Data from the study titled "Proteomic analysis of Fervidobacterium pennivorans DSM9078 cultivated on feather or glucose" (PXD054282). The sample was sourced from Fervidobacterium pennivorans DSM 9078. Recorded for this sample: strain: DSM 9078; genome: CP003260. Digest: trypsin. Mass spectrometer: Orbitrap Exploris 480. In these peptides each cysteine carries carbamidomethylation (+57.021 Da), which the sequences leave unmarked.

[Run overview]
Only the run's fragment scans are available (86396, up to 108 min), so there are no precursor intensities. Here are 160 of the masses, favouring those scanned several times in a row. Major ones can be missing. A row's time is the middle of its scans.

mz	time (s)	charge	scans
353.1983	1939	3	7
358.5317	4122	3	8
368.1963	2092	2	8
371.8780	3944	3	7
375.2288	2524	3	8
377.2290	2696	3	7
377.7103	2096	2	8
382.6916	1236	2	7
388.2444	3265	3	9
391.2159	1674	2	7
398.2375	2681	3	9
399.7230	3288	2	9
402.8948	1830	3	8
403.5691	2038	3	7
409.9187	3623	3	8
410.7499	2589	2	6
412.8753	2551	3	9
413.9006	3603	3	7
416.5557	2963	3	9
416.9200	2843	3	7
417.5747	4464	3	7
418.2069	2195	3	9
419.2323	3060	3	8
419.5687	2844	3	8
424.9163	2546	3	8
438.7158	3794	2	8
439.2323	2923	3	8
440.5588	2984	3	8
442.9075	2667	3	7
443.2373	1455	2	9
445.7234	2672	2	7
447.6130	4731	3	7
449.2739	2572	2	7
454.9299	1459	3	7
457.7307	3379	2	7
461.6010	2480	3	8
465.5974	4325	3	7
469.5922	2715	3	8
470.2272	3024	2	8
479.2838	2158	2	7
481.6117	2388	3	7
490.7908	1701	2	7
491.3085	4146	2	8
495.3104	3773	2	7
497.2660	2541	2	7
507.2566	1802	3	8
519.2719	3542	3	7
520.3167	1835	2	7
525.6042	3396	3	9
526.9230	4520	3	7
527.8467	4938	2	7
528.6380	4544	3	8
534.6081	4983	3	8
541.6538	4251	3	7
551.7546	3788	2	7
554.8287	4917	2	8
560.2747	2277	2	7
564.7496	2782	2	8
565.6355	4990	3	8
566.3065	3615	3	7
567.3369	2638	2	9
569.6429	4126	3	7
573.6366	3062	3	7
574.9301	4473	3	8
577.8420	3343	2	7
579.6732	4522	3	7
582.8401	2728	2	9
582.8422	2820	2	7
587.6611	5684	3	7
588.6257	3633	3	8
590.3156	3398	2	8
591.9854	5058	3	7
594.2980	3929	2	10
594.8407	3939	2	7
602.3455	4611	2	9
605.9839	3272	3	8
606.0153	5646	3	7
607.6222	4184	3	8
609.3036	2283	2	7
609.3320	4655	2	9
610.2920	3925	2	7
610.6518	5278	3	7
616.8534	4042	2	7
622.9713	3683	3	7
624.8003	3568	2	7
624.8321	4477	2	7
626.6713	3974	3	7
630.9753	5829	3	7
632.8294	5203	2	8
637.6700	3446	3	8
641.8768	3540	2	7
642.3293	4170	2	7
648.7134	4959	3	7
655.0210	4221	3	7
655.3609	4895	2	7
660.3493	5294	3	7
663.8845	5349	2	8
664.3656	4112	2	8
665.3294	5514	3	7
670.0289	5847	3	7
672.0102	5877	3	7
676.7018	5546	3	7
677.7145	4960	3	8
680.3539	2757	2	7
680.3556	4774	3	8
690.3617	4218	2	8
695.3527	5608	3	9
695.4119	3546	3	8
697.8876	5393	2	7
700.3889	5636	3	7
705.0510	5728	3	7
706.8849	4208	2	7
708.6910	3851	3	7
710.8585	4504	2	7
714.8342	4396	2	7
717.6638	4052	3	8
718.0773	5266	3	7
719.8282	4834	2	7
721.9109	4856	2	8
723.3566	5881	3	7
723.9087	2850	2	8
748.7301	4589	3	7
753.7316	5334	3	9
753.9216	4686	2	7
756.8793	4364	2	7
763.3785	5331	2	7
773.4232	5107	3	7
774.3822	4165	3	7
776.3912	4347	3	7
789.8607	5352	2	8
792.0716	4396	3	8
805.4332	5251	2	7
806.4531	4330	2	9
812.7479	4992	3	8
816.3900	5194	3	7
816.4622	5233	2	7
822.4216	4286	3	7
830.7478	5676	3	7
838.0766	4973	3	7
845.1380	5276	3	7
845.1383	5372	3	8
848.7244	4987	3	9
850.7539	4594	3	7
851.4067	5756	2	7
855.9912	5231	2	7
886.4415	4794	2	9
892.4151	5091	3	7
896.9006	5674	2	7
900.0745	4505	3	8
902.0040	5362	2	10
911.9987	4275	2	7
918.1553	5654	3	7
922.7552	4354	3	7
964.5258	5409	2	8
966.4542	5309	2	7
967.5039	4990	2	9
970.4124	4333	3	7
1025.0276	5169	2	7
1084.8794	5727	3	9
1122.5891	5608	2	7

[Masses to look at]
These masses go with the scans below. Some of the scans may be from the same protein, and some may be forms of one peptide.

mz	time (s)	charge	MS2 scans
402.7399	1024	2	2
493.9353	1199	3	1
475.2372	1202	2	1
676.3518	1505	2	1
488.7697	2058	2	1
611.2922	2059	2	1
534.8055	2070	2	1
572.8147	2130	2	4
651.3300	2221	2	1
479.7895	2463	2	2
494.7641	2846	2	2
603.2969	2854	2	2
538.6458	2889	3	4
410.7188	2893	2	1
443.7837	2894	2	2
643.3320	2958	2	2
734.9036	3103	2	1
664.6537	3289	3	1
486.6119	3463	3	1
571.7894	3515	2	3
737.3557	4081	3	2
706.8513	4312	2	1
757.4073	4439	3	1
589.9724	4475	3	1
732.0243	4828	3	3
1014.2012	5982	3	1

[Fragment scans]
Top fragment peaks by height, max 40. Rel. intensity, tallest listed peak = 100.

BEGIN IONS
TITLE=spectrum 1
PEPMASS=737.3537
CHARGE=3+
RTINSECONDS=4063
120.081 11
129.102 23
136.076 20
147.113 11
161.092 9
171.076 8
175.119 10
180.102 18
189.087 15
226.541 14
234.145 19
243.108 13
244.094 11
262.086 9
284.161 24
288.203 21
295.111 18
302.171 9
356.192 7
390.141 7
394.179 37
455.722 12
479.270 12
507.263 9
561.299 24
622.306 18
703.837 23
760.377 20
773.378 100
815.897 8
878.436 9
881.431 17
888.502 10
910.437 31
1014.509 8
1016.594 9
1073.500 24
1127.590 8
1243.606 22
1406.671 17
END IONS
Marked peaks: immonium Y 136.076, a2 161.092, b2-H2O 171.076, y1 175.119, b2 189.087, internal NQ 243.108, internal M[Oxidation]N 262.086, b3-H2O 284.161, y2 288.203, b3 302.171, internal NQL 356.192, internal M[Oxidation]NQ 390.141, y8++ 455.722, y5 561.299, y11++ 622.306, y12++ 703.837, y13++ 760.377, y7 773.378, y14-NH3++ 815.897, y15++ 881.431, y8 910.437, y9 1073.500, y11 1243.606, y12 1406.671
Potential peptides:
1. STLM[Oxidation]NQLYGLYHPDSGEIR (confident)

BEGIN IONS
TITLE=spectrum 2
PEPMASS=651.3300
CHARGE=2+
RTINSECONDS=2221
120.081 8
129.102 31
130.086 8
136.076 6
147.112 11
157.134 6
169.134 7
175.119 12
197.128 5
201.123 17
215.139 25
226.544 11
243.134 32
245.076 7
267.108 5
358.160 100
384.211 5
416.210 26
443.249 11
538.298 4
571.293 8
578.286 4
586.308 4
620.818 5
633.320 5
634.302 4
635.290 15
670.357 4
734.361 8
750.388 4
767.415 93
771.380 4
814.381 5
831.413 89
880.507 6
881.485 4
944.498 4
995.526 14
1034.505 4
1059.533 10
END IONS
Marked peaks: internal PV-CO 169.134, y1 175.119, internal PV 197.128, a2 215.139, b2 243.134, internal ED 245.076, b3 358.160, y7-CH4SO++ 384.211, y7++ 416.210, y5-CH4SO 571.293, y5 635.290, y6 734.361, y7-CH4SO 767.415, y7-NH3 814.381, y7 831.413, y8 944.498, y9-CH4SO 995.526, y9 1059.533
Potential peptides:
1. IEDIPVGM[Oxidation]QQR (confident)

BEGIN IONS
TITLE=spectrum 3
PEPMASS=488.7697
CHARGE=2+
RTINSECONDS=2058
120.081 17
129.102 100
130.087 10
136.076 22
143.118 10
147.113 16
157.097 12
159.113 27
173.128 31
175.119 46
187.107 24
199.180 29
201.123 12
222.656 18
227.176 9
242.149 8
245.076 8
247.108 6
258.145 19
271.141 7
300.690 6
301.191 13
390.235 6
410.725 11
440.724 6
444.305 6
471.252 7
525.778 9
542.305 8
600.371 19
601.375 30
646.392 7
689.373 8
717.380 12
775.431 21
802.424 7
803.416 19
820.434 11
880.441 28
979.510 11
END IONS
Marked peaks: immonium F 120.081, a2 129.102, b2 157.097, y1 175.119, b3 271.141, y6++ 410.725, y3 444.305, y4-NH3 542.305, y5-NH3 689.373, b7 802.424, y6-NH3 803.416, y6 820.434
Potential peptides:
1. GVNFDLRR (probable)

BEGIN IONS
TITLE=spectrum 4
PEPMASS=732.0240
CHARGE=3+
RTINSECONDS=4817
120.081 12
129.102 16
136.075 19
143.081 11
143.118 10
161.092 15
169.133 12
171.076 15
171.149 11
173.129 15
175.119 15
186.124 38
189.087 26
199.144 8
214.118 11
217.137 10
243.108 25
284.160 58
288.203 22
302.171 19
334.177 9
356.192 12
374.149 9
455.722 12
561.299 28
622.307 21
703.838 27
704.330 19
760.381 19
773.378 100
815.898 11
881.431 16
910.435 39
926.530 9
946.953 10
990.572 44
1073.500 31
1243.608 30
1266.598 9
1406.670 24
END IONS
Compared with scan 1, this peptide measures about 15.99 Da lighter. Recurring here: that scan's y8++, y9, y11, y11++, y12, y12++, y13++ and y15++.
Marked peaks: immonium Y 136.075, a2 161.092, b2-H2O 171.076, y1 175.119, b2 189.087, internal NQ 243.108, b3-H2O 284.160, y2 288.203, b3 302.171, internal LYG 334.177, internal NQL 356.192, internal MNQ 374.149, y8++ 455.722, y5 561.299, y11++ 622.307, y12++ 703.838, y13++ 760.381, y7 773.378, y14-NH3++ 815.898, y15++ 881.431, y8 910.435, y16++ 946.953, y9 1073.500, y11 1243.608, y12 1406.670
Potential peptides:
1. STLMNQLYGLYHPDSGEIR (confident)

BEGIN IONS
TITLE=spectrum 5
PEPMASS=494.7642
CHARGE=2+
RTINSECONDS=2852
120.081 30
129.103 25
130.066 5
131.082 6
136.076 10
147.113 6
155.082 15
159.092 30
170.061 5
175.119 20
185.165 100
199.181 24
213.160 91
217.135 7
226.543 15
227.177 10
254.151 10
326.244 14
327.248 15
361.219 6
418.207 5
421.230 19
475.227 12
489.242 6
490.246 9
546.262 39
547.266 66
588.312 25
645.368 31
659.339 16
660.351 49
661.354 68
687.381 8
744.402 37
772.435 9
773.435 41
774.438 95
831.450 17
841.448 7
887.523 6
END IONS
Marked peaks: immonium F 120.081, y1 175.119, a2 217.135, y8++ 421.230, y4 475.227, y5 588.312, y6 687.381, y7 744.402, y8 841.448
Potential peptides:
1. FPGVLANDR (confident)

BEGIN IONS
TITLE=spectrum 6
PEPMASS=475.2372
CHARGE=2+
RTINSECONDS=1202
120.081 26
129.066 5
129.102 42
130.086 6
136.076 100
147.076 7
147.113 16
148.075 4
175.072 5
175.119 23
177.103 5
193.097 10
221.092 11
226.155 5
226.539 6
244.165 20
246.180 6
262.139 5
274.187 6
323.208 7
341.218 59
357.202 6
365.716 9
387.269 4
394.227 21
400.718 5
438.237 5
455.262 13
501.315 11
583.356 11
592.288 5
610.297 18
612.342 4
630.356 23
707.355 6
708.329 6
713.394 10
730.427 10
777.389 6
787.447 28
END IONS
Marked peaks: b2 129.066, y6 708.329
Potential peptides:
1. AGIGMVHQH (possible)
2. AAVFDDSPK (unlikely)

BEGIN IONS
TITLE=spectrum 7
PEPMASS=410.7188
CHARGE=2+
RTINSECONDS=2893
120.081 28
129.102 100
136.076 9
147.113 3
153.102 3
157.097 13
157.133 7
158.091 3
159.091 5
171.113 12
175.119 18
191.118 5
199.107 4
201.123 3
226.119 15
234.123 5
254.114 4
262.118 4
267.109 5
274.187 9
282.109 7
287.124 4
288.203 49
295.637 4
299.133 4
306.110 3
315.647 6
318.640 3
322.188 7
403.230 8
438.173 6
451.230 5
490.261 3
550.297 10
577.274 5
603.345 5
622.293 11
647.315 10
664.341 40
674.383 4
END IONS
Marked peaks: immonium F 120.081, a2 129.102, b2 157.097, y1-NH3 158.091, y1 175.119, internal NF-CO 234.123, b3-NH3 254.114, internal NF 262.118, y2 288.203, y3 403.230, y4 550.297, y5-NH3 647.315, y5 664.341
Potential peptides:
1. GVNFDLR (possible)
2. GVNFDIR (possible)

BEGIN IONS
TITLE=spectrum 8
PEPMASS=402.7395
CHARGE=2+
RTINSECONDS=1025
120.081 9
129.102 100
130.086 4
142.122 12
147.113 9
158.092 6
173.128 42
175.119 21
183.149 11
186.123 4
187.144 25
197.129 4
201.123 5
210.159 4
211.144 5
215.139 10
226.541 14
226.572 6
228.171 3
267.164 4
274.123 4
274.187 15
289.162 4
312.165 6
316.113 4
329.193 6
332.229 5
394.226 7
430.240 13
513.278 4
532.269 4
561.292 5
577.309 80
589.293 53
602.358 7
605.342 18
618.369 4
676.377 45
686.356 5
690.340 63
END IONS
Marked peaks: immonium F 120.081, y1-NH3 158.092, y1 175.119, b2-H2O 210.159, b2-NH3 211.144, b2 228.171, y5++ 289.162, y3-NH3 312.165, y3 329.193, prec-NH3++ 394.226, y4 430.240, y5 577.309, y6 676.377
Potential peptides:
1. KVFTGPR (confident)

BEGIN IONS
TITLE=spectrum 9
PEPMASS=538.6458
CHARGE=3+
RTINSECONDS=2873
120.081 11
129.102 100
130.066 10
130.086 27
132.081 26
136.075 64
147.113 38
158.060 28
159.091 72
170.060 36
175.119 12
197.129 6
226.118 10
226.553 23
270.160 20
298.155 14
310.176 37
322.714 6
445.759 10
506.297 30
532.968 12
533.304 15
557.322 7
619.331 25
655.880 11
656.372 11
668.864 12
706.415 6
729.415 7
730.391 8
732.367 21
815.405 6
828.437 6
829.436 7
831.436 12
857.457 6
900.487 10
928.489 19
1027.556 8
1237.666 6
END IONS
Marked peaks: immonium F 120.081, y1 175.119, b5-H2O++ 270.160, y5++ 322.714, prec-NH3+++ 532.968, prec-NH3+++ isotope 533.304, b5 557.322, y12++ 655.880, y13++ 729.415
Potential peptides:
1. RFPGVLANDRVTLR (probable)

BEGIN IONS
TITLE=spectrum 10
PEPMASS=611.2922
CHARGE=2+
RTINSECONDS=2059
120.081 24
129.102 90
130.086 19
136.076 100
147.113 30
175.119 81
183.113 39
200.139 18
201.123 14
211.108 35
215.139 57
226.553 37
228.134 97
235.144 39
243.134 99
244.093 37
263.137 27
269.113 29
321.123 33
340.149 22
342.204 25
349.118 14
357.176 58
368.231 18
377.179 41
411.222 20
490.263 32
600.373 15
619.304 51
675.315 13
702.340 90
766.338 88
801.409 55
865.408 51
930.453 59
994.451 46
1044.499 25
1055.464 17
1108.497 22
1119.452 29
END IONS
Marked peaks: y1 175.119, a2 200.139, b2-NH3 211.108, b2 228.134, b3-NH3 340.149, b3 357.176, y3 377.179, y4 490.263, y5 619.304, y6-CH4SO 702.340, y6 766.338, y7-CH4SO 801.409, y7 865.408, y8-CH4SO 930.453, y8 994.451, y9-CH4SO 1044.499, y9 1108.497
Potential peptides:
1. LNEVM[Oxidation]EISDR (confident)

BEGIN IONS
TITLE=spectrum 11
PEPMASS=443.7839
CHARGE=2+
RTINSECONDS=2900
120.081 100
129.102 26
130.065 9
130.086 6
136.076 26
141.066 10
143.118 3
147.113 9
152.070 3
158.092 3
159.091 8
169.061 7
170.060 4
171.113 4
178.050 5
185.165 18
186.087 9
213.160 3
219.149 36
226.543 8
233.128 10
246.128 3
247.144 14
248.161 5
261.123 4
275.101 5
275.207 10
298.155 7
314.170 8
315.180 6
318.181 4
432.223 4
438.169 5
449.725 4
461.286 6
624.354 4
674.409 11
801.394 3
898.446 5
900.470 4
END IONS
Marked peaks: y1-H2O 129.102, y1-NH3 130.086, y1 147.113, a2 185.165, b2 213.160, y2 248.161, y6 674.409
Potential peptides:
1. VIAELITK (probable)

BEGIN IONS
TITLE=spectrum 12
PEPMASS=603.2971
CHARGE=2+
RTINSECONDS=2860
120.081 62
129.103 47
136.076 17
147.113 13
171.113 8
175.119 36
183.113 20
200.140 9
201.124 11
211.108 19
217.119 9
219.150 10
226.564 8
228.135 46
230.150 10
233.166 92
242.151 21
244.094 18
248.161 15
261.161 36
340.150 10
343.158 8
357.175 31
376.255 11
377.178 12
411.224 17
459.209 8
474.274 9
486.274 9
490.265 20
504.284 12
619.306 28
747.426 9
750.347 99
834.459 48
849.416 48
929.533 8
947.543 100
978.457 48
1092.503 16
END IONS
Against scan 10, this peptide measures about 15.99 Da lighter. Shared peaks include scan 10's b2, b3, y1, y3, y4 and y5. Shifted by that mass: that scan's y6 to 750.347, y7 to 849.416, y8 to 978.457, y9 to 1092.503.
Marked peaks: y1 175.119, internal IS-H2O 183.113, a2 200.140, internal IS 201.124, b2-NH3 211.108, b2 228.135, internal NE 244.094, b3-NH3 340.150, b3 357.175, y3 377.178, y4 490.265, y5 619.306, y6 750.347, y7 849.416, y8 978.457, y9 1092.503
Potential peptides:
1. LNEVMEISDR (confident)

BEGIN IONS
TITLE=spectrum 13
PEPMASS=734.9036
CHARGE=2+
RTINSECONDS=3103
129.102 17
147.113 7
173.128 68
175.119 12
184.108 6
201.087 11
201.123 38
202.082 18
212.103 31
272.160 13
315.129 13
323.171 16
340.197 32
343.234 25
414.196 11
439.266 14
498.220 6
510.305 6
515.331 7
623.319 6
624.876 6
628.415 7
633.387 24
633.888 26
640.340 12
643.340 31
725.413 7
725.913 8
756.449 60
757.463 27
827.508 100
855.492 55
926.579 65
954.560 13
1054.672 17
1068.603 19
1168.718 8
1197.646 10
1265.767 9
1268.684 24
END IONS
Marked peaks: y1-H2O 129.102, y1 147.113, a2 173.128, b2 201.123, b3 272.160, internal AEN 315.129, y3 343.234, internal VAEN 414.196, b5-NH3 498.220, y6 643.340, y8 855.492, y9 954.560, y10 1068.603, y11 1197.646, y12 1268.684
Potential peptides:
1. TVAENVVLGNEPVK (confident)

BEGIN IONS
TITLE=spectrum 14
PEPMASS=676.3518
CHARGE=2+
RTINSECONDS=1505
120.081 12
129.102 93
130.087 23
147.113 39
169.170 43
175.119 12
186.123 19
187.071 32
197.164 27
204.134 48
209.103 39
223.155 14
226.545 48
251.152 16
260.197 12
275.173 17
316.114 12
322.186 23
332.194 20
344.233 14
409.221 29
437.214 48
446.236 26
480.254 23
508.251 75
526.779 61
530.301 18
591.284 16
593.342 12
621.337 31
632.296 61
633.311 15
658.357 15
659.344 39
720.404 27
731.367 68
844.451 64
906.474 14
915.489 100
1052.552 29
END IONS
Marked peaks: y1-H2O 129.102, y1-NH3 130.087, y1 147.113, y2-H2O 186.123, b2 187.071, y2 204.134, internal HA 209.103, internal IH-CO 223.155, internal IH 251.152, y3 275.173, internal IHA 322.186, y4 332.194, a4 409.221, b4 437.214, y5 446.236, a5 480.254, b5 508.251, y11++ 526.779, a6 593.342, b6 621.337, y7 632.296, b7 720.404, y8 731.367, y9 844.451, b9 906.474, y10 915.489, y11 1052.552
Potential peptides:
1. GEIHAIVGENGAGK (confident)

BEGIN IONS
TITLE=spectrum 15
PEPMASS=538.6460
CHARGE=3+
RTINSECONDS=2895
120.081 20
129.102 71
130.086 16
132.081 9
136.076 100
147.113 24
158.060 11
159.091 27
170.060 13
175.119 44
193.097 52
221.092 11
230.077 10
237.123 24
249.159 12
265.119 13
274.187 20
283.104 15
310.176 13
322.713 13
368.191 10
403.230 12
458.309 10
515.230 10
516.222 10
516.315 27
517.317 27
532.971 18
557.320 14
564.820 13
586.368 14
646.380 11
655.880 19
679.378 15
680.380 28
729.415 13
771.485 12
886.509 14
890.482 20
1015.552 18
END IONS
The same precursor as scan 9 and at about the same time. Shared peaks include that scan's b5, y1, y5++, y12++ and y13++.
Marked peaks: immonium F 120.081, y1 175.119, y5++ 322.713, prec-NH3+++ 532.971, b5 557.320, y12++ 655.880, y13++ 729.415
Potential peptides:
1. RFPGVLANDRVTLR (probable)
Looks chimeric with: GYTYIEDGKQGILR (3+), giving b2 221.092, y4 458.309, y5 586.368, y7 771.485, y8 886.509, y9 1015.552

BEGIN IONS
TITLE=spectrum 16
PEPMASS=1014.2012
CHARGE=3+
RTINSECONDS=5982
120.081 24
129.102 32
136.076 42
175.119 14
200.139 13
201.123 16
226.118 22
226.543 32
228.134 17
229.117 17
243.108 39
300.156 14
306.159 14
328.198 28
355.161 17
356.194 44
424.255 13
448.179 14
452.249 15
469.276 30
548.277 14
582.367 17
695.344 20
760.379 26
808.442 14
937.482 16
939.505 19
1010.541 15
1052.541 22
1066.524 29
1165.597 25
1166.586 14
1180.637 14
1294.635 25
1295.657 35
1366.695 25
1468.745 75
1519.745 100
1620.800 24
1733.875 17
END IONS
Marked peaks: immonium F 120.081, y1 175.119, internal NI-CO 200.139, internal LD-CO 201.123, internal PQ 226.118, internal NI 228.134, internal LD 229.117, b3 243.108, y2 306.159, a4 328.198, internal PQE 355.161, b4 356.194, b5-NH3 452.249, b5 469.276, y4 548.277, b6 582.367, y5 695.344, y12++ 760.379, y6 808.442, y7 937.482, b9 939.505, y8 1066.524, y9 1165.597, y10 1294.635, y12 1519.745, y13 1620.800, y14 1733.875
Potential peptides:
1. GANIIILDEPTAVLTPQEVEELFEIMR (confident)

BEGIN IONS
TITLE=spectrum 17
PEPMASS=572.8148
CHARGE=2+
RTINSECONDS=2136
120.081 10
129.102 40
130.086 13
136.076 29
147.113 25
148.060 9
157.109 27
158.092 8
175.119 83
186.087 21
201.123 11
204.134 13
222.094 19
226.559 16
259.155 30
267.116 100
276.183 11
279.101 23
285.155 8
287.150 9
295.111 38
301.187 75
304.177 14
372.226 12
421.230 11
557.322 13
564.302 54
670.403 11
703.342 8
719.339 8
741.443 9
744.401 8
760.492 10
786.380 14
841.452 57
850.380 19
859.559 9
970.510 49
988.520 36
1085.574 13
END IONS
Relative to scan 5, the neutral mass is about 156.10 Da heavier. Shared peaks include that scan's y1, y7, y8 and y8++.
Marked peaks: immonium F 120.081, y1-H2O 157.109, y1-NH3 158.092, y1 175.119, a2 276.183, b2-NH3 287.150, b2 304.177, y8++ 421.230, b5 557.322, prec-NH3++ 564.302, b6 670.403, b7 741.443, y7 744.401, y8 841.452, b9 970.510, y9 988.520
Potential peptides:
1. RFPGVLANDR (confident)
Looks chimeric with: MYMEM[Oxidation]AAPGK (2+), giving y1 147.113, y2 204.134, b2 295.111, y3 301.187, y4 372.226, y7 719.339, y8 850.380

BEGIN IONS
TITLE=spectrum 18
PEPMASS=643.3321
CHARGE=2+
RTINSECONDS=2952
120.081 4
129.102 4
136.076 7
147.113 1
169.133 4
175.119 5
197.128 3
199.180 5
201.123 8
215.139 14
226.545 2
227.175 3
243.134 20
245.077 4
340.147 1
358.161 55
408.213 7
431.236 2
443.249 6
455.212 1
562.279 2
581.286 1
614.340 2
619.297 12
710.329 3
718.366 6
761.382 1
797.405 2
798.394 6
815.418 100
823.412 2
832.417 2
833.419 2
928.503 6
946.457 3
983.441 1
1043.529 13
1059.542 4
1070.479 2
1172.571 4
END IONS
Against scan 2, this peptide measures about 16.00 Da lighter. Shared peaks include that scan's b2, b3 and y1. Shifted by that mass, divided by the ion's charge: that scan's y5 to 619.297, y6 to 718.366, y7 to 815.418, y7++ to 408.213, y8 to 928.503.
Marked peaks: internal PV-CO 169.133, y1 175.119, internal PV 197.128, a2 215.139, b2 243.134, internal ED 245.077, b3-H2O 340.147, b3 358.161, y7++ 408.213, y3 431.236, internal EDIP 455.212, y4 562.279, y5 619.297, y6 718.366, y7-NH3 798.394, y7 815.418, y8 928.503, y9 1043.529, y10 1172.571
Potential peptides:
1. IEDIPVGMQQR (confident)
Looks chimeric with: IIINAQSEIER (2+), giving b2 227.175, y6 761.382, y7 832.417, y8 946.457, y9 1059.542

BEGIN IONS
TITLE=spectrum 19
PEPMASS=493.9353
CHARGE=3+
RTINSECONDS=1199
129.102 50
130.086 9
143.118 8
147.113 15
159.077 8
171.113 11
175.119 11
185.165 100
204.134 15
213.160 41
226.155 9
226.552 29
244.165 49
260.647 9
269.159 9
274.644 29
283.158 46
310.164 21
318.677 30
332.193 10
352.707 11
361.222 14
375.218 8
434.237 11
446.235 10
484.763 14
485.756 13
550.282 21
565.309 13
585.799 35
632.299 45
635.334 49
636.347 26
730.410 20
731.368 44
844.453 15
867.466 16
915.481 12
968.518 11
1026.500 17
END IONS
Against scan 14, this peptide measures about 128.10 Da heavier. Recurring here: scan 14's y1, y2, y4, y5, y7, y8, y9 and y10. Moved by the same mass: that scan's b4 to 565.309 (b5 here), b5 to 636.347 (b6 here).
Marked peaks: y1-H2O 129.102, y1-NH3 130.086, y1 147.113, y2 204.134, b5-NH3++ 274.644, b5++ 283.158, b6-NH3++ 310.164, b6++ 318.677, y4 332.193, b7++ 375.218, y5 446.235, b5 565.309, y7 632.299, b6 636.347, y8 731.368, y9 844.453, y10 915.481
Potential peptides:
1. KGEIHAIVGENGAGK (confident)

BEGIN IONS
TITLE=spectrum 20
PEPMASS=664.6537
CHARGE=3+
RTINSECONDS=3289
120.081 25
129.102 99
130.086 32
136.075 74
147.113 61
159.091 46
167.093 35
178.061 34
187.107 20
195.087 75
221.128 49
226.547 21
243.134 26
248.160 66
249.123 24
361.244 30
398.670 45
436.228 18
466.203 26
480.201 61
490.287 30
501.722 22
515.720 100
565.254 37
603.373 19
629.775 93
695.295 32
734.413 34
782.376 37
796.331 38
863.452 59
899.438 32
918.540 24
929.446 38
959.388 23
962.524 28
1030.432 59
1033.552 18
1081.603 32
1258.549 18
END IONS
Marked peaks: y1-H2O 129.102, y1-NH3 130.086, immonium Y 136.075, y1 147.113, a2 167.093, b2 195.087, internal IE 243.134, y2 248.160, y3 361.244, b7++ 398.670, b8++ 480.201, y4 490.287, b9++ 515.720, b10++ 565.254, y5 603.373, b11++ 629.775, b12++ 695.295, y6 734.413, b7 796.331, y7 863.452, y15++ 899.438, b8 959.388, y8 962.524, b9 1030.432, y9 1033.552, b11 1258.549
Potential peptides:
1. GHDNRSEYAVEMIEITK (confident)

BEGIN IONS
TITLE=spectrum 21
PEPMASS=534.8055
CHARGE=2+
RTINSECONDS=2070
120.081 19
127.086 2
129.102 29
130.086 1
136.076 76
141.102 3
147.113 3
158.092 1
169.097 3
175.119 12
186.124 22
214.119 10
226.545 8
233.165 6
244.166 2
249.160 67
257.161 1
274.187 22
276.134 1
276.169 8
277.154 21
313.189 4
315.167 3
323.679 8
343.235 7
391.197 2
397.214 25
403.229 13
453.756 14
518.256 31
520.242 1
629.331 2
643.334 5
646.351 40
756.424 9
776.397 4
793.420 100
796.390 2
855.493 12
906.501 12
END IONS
Relative to scan 13, this peptide measures about 400.20 Da lighter. Recurring here: scan 13's y1, y3, y6 and y8.
Marked peaks: y1-H2O 129.102, y1-NH3 130.086, y1 147.113, a2 186.124, b2 214.119, b3 313.189, y3 343.235, y6 643.334, y7 756.424, y8 855.493
Potential peptides:
1. NVVLGNEPVK (likely)

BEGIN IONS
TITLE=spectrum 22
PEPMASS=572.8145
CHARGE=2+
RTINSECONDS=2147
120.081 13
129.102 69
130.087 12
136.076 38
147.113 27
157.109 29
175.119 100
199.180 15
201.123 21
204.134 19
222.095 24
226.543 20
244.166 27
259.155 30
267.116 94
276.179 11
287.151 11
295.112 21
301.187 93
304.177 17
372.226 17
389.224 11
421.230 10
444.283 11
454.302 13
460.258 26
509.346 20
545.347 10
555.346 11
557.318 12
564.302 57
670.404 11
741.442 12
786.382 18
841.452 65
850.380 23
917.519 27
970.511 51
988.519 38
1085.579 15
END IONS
The same precursor as scan 17 and at about the same time. Recurring here: that scan's b5, b6, b7, b9, y1, y8, y8++ and y9.
Marked peaks: immonium F 120.081, y1-H2O 157.109, y1 175.119, a2 276.179, b2-NH3 287.151, b2 304.177, y8++ 421.230, b5 557.318, prec-NH3++ 564.302, b6 670.404, b7 741.442, y8 841.452, b9 970.511, y9 988.519
Potential peptides:
1. RFPGVLANDR (confident)

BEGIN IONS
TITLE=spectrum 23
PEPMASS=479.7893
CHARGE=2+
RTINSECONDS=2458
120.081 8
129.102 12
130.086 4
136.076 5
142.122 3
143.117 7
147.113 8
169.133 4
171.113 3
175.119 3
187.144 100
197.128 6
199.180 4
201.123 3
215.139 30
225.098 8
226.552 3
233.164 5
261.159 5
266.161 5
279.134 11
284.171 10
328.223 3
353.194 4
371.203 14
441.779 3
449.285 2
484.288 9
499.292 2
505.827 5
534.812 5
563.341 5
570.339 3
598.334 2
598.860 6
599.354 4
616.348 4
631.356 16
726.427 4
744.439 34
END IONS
Marked peaks: immonium F 120.081, y1-H2O 129.102, y1-NH3 130.086, y1 147.113, a2 187.144, b2-H2O 197.128, internal IS 201.123, b2 215.139, internal SH 225.098, internal LF-CO 233.164, internal LF 261.159, y2-H2O 266.161, y2 284.171, b3 328.223, y3-H2O 353.194, y3 371.203, y4 484.288, y5 631.356, y6-H2O 726.427, y6 744.439
Potential peptides:
1. TILFISHK (confident)

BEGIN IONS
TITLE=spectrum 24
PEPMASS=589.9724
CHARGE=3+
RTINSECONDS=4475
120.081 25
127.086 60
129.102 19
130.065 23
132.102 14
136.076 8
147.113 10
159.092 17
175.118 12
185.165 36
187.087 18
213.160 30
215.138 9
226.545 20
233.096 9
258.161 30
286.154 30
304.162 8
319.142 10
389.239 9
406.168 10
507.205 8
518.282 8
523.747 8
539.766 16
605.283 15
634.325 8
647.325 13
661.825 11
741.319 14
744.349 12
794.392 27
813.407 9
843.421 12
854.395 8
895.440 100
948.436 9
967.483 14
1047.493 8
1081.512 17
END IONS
Marked peaks: immonium F 120.081, y1 132.102, y2-H2O 215.138, b10++ 539.766, b11++ 605.283, b12++ 661.825, b8 794.392
Potential peptides:
1. AGIGMVHQHFMLVNTL (probable)

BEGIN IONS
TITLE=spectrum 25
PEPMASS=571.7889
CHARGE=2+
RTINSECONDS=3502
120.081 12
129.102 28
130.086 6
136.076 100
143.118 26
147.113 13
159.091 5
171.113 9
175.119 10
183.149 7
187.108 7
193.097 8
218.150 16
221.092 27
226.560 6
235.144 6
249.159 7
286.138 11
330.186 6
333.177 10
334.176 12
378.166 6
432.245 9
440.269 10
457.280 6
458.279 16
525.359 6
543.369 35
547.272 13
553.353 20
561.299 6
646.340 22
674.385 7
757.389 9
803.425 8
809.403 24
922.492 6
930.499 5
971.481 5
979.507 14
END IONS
Marked peaks: y1-H2O 129.102, y1-NH3 130.086, immonium Y 136.076, internal GL-CO 143.118, y1 147.113, internal GL 171.113, a2 193.097, y2 218.150, b2 221.092, internal VDA 286.138, y3 333.177, b3 334.176, internal YVD 378.166, y4 432.245, y5 547.272, y6 646.340, y7 809.403, y8 922.492, y9 979.507
Potential peptides:
1. YGLYVDVDAK (confident)

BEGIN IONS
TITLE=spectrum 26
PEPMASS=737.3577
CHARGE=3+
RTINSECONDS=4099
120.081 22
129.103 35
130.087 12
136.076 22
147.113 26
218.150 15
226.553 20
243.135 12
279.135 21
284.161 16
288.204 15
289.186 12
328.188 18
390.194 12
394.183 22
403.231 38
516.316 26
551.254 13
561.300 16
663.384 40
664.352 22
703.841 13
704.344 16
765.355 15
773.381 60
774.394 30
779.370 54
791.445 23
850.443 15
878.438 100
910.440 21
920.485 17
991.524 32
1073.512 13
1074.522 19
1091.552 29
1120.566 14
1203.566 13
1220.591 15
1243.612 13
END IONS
The same precursor as scan 1. Recurring here: scan 1's y2, y5, y7, y8, y9, y11 and y12++.
Marked peaks: immonium Y 136.076, b3-H2O 284.161, y2 288.204, y5 561.300, y12++ 703.841, y12++ isotope 704.344, y7 773.381, y8 910.440, y9 1073.512, y11 1243.612
Potential peptides:
1. STLM[Oxidation]NQLYGLYHPDSGEIR (probable)
Looks chimeric with: LGEHNIDVLEGNEQFINAAK (3+), giving y1 147.113, y2 218.150, y3 289.186, y4 403.231, y5 516.316, y6 663.384, b7 779.370, y7 791.445, b8 878.438, y8 920.485, b9 991.524, y10 1091.552, b10 1120.566, y11 1220.591

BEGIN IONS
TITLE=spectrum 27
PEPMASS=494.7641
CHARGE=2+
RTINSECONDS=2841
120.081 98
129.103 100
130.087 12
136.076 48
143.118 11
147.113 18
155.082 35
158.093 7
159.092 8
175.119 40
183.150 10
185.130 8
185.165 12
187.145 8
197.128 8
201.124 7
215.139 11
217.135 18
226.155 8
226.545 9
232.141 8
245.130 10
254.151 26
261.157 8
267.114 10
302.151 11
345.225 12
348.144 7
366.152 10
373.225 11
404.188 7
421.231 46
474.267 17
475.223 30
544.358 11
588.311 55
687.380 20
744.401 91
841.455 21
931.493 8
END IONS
The same precursor as scan 5 and at about the same time. Shared peaks include that scan's y1, y4, y5, y6, y7, y8 and y8++.
Marked peaks: immonium F 120.081, internal PG 155.082, y1-NH3 158.093, y1 175.119, internal LA 185.130, a2 217.135, b2 245.130, internal PGV 254.151, b3 302.151, y3 404.188, y8++ 421.231, y4 475.223, y5 588.311, y6 687.380, y7 744.401, y8 841.455
Potential peptides:
1. FPGVLANDR (confident)

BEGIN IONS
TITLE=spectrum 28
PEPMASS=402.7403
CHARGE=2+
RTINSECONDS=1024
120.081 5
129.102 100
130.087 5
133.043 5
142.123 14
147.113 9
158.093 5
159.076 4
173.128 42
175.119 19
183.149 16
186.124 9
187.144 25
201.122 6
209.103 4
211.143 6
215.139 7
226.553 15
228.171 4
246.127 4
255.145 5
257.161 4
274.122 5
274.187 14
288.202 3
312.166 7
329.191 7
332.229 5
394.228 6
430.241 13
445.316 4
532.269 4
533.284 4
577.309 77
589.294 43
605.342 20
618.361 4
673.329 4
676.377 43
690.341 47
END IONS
The same precursor as scan 8 and at about the same time. Recurring here: scan 8's b2, y1, y3, y4, y5 and y6.
Marked peaks: immonium F 120.081, y1-NH3 158.093, y1 175.119, b2-NH3 211.143, b2 228.171, y2-NH3 255.145, y3-NH3 312.166, y3 329.191, prec-NH3++ 394.228, y4 430.241, y5 577.309, y6 676.377
Potential peptides:
1. KVFTGPR (confident)

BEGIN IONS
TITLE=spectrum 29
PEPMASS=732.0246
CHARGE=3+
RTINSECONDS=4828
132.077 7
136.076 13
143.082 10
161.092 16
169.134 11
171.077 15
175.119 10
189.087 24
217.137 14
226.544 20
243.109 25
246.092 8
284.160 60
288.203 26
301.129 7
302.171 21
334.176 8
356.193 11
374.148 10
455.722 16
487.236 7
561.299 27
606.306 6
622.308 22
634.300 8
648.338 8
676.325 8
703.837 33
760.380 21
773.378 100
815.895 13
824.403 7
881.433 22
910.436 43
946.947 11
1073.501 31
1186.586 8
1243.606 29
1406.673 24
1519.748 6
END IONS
Same precursor as scan 4 and at about the same time. Recurring here: that scan's y9, y11, y11++, y12, y12++, y13++, y15++ and y16++.
Marked peaks: immonium Y 136.076, a2 161.092, b2-H2O 171.077, y1 175.119, b2 189.087, internal NQ 243.109, internal MN 246.092, b3-H2O 284.160, y2 288.203, internal YH 301.129, b3 302.171, internal LYG 334.176, internal NQL 356.193, internal MNQ 374.148, y8++ 455.722, internal LMNQ 487.236, y5 561.299, y11++ 622.308, y6 676.325, y12++ 703.837, y13++ 760.380, y7 773.378, y14-NH3++ 815.895, y14++ 824.403, y15++ 881.433, y8 910.436, y16++ 946.947, y9 1073.501, y10 1186.586, y11 1243.606, y12 1406.673, y13 1519.748
Potential peptides:
1. STLMNQLYGLYHPDSGEIR (confident)

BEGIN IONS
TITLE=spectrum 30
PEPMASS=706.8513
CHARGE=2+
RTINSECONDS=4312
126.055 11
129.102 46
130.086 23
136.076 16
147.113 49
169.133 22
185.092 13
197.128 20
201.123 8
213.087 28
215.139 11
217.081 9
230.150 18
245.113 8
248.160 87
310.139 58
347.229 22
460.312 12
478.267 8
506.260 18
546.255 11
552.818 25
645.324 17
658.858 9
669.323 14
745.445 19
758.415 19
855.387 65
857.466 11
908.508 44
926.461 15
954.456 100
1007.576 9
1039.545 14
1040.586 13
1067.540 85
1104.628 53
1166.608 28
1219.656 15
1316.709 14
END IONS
Against scan 20, the neutral mass is about 579.25 Da lighter. Recurring here: scan 20's y1 and y2. Moved by the same mass: that scan's b7 to 217.081 (b2 here).
Marked peaks: y1-H2O 129.102, y1-NH3 130.086, immonium Y 136.076, y1 147.113, b2 217.081, y2-H2O 230.150, y2 248.160
Potential peptides:
1. SEYAVEMIEITK (probable)

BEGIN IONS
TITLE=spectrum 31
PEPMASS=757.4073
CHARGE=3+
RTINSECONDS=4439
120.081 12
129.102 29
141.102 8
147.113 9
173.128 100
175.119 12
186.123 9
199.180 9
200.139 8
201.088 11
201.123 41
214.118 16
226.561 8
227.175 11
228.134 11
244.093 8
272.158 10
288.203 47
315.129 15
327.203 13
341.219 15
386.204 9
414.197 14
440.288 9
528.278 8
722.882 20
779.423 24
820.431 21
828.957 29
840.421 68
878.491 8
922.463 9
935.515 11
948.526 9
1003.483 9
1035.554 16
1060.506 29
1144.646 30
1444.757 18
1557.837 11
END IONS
Marked peaks: immonium F 120.081, a2 173.128, y1 175.119, internal KG 186.123, internal AE 201.088, b2 201.123, internal NV 214.118, internal EN 244.093, b3 272.158, y2 288.203, internal AEN 315.129, y3-NH3 386.204, internal VAEN 414.197, y13++ 722.882, y14++ 779.423, y7 820.431, y15++ 828.957, y16++ 878.491, y17++ 935.515, y8 948.526, y19++ 1035.554, y10 1144.646, y13 1444.757, y14 1557.837
Potential peptides:
1. TVAENVVLGNEPVKGVNFDLR (possible)
2. TVAENVVLGNEPVKGVNFDIR (possible)

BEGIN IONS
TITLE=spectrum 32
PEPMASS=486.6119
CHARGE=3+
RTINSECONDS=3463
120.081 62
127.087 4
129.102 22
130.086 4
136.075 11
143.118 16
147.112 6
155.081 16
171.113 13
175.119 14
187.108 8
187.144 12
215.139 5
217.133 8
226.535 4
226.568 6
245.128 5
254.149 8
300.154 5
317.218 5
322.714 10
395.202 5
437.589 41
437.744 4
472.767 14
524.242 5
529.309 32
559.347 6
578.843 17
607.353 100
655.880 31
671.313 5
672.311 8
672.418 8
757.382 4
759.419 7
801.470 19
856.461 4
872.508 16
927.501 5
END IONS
Relative to scan 9, the neutral mass is about 156.10 Da lighter. Recurring here: scan 9's y1, y5++ and y12++.
Marked peaks: immonium F 120.081, internal PG-CO 127.087, internal PG 155.081, y1 175.119, internal TL-CO 187.144, internal TL 215.139, a2 217.133, b2 245.128, internal PGV 254.149, y5++ 322.714, y12+++ 437.589, y8++ 472.767, y9++ 529.309, y10++ 578.843, y11++ 607.353, y12++ 655.880, y7-NH3 856.461, y8-NH3 927.501
Potential peptides:
1. FPGVLANDRVTLR (confident)
Looks chimeric with: VAELIEGLK (2+), giving y1 147.112, b2 171.113, b3 300.154, y3 317.218, y5 559.347, y7 801.470, y8 872.508

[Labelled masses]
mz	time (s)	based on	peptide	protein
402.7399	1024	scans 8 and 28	KVFTGPR	ATPase component of uncharacterized ABC-type transporter (H9U9H5)
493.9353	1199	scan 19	KGEIHAIVGENGAGK	ATPase component of uncharacterized ABC-type transporter (H9U9H5)
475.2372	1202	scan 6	AGIGMVHQH (only a guess)	ATPase component of uncharacterized ABC-type transporter (H9U9H5), if the peptide is right
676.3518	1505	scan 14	GEIHAIVGENGAGK	ATPase component of uncharacterized ABC-type transporter (H9U9H5)
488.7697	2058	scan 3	GVNFDLRR	ATPase component of uncharacterized ABC-type transporter (H9U9H5)
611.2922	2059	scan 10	LNEVM[Oxidation]EISDR	ATPase component of uncharacterized ABC-type transporter (H9U9H5)
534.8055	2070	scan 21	NVVLGNEPVK (uncertain)	ATPase component of uncharacterized ABC-type transporter (H9U9H5), if the peptide is right
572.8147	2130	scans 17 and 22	RFPGVLANDR	ATPase component of uncharacterized ABC-type transporter (H9U9H5)
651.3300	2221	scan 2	IEDIPVGM[Oxidation]QQR	ATPase component of uncharacterized ABC-type transporter (H9U9H5)
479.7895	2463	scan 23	TILFISHK	ATPase component of uncharacterized ABC-type transporter (H9U9H5)
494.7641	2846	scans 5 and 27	FPGVLANDR	ATPase component of uncharacterized ABC-type transporter (H9U9H5)
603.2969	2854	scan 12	LNEVMEISDR	ATPase component of uncharacterized ABC-type transporter (H9U9H5)
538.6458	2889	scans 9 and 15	RFPGVLANDRVTLR	ATPase component of uncharacterized ABC-type transporter (H9U9H5)
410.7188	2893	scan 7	GVNFDLR (I or L uncertain)	ATPase component of uncharacterized ABC-type transporter (H9U9H5)
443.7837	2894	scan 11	VIAELITK	ATPase component of uncharacterized ABC-type transporter (H9U9H5)
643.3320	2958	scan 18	IEDIPVGMQQR	ATPase component of uncharacterized ABC-type transporter (H9U9H5)
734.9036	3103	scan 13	TVAENVVLGNEPVK	ATPase component of uncharacterized ABC-type transporter (H9U9H5)
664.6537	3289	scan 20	GHDNRSEYAVEMIEITK	ATPase component of uncharacterized ABC-type transporter (H9U9H5)
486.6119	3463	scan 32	FPGVLANDRVTLR	ATPase component of uncharacterized ABC-type transporter (H9U9H5)
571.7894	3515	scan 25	YGLYVDVDAK	ATPase component of uncharacterized ABC-type transporter (H9U9H5)
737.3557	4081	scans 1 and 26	STLM[Oxidation]NQLYGLYHPDSGEIR	ATPase component of uncharacterized ABC-type transporter (H9U9H5)
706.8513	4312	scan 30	SEYAVEMIEITK	ATPase component of uncharacterized ABC-type transporter (H9U9H5)
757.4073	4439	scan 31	TVAENVVLGNEPVKGVNFDLR (I or L uncertain)	ATPase component of uncharacterized ABC-type transporter (H9U9H5)
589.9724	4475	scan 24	AGIGMVHQHFMLVNTL	ATPase component of uncharacterized ABC-type transporter (H9U9H5)
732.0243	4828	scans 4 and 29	STLMNQLYGLYHPDSGEIR	ATPase component of uncharacterized ABC-type transporter (H9U9H5)
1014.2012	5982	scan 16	GANIIILDEPTAVLTPQEVEELFEIMR	ATPase component of uncharacterized ABC-type transporter (H9U9H5)

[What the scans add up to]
- Scans 1, 2, 3, 4, 5, 7, 8, 9, 10, 11, 12, 13, 14, 15, 16, 17, 18, 19, 20, 22, 23, 24, 25, 26, 27, 28, 29, 30, 31 and 32: 21 peptides of ATPase component of uncharacterized ABC-type transporter (Ferpe_0005, H9U9H5). These scans cover residues 15-45, 48-81, 87-93, 98-135, 147-167, 177-203, 211-228 and 237-244 of its 529 residues. Scans 6 and 21 may belong here too.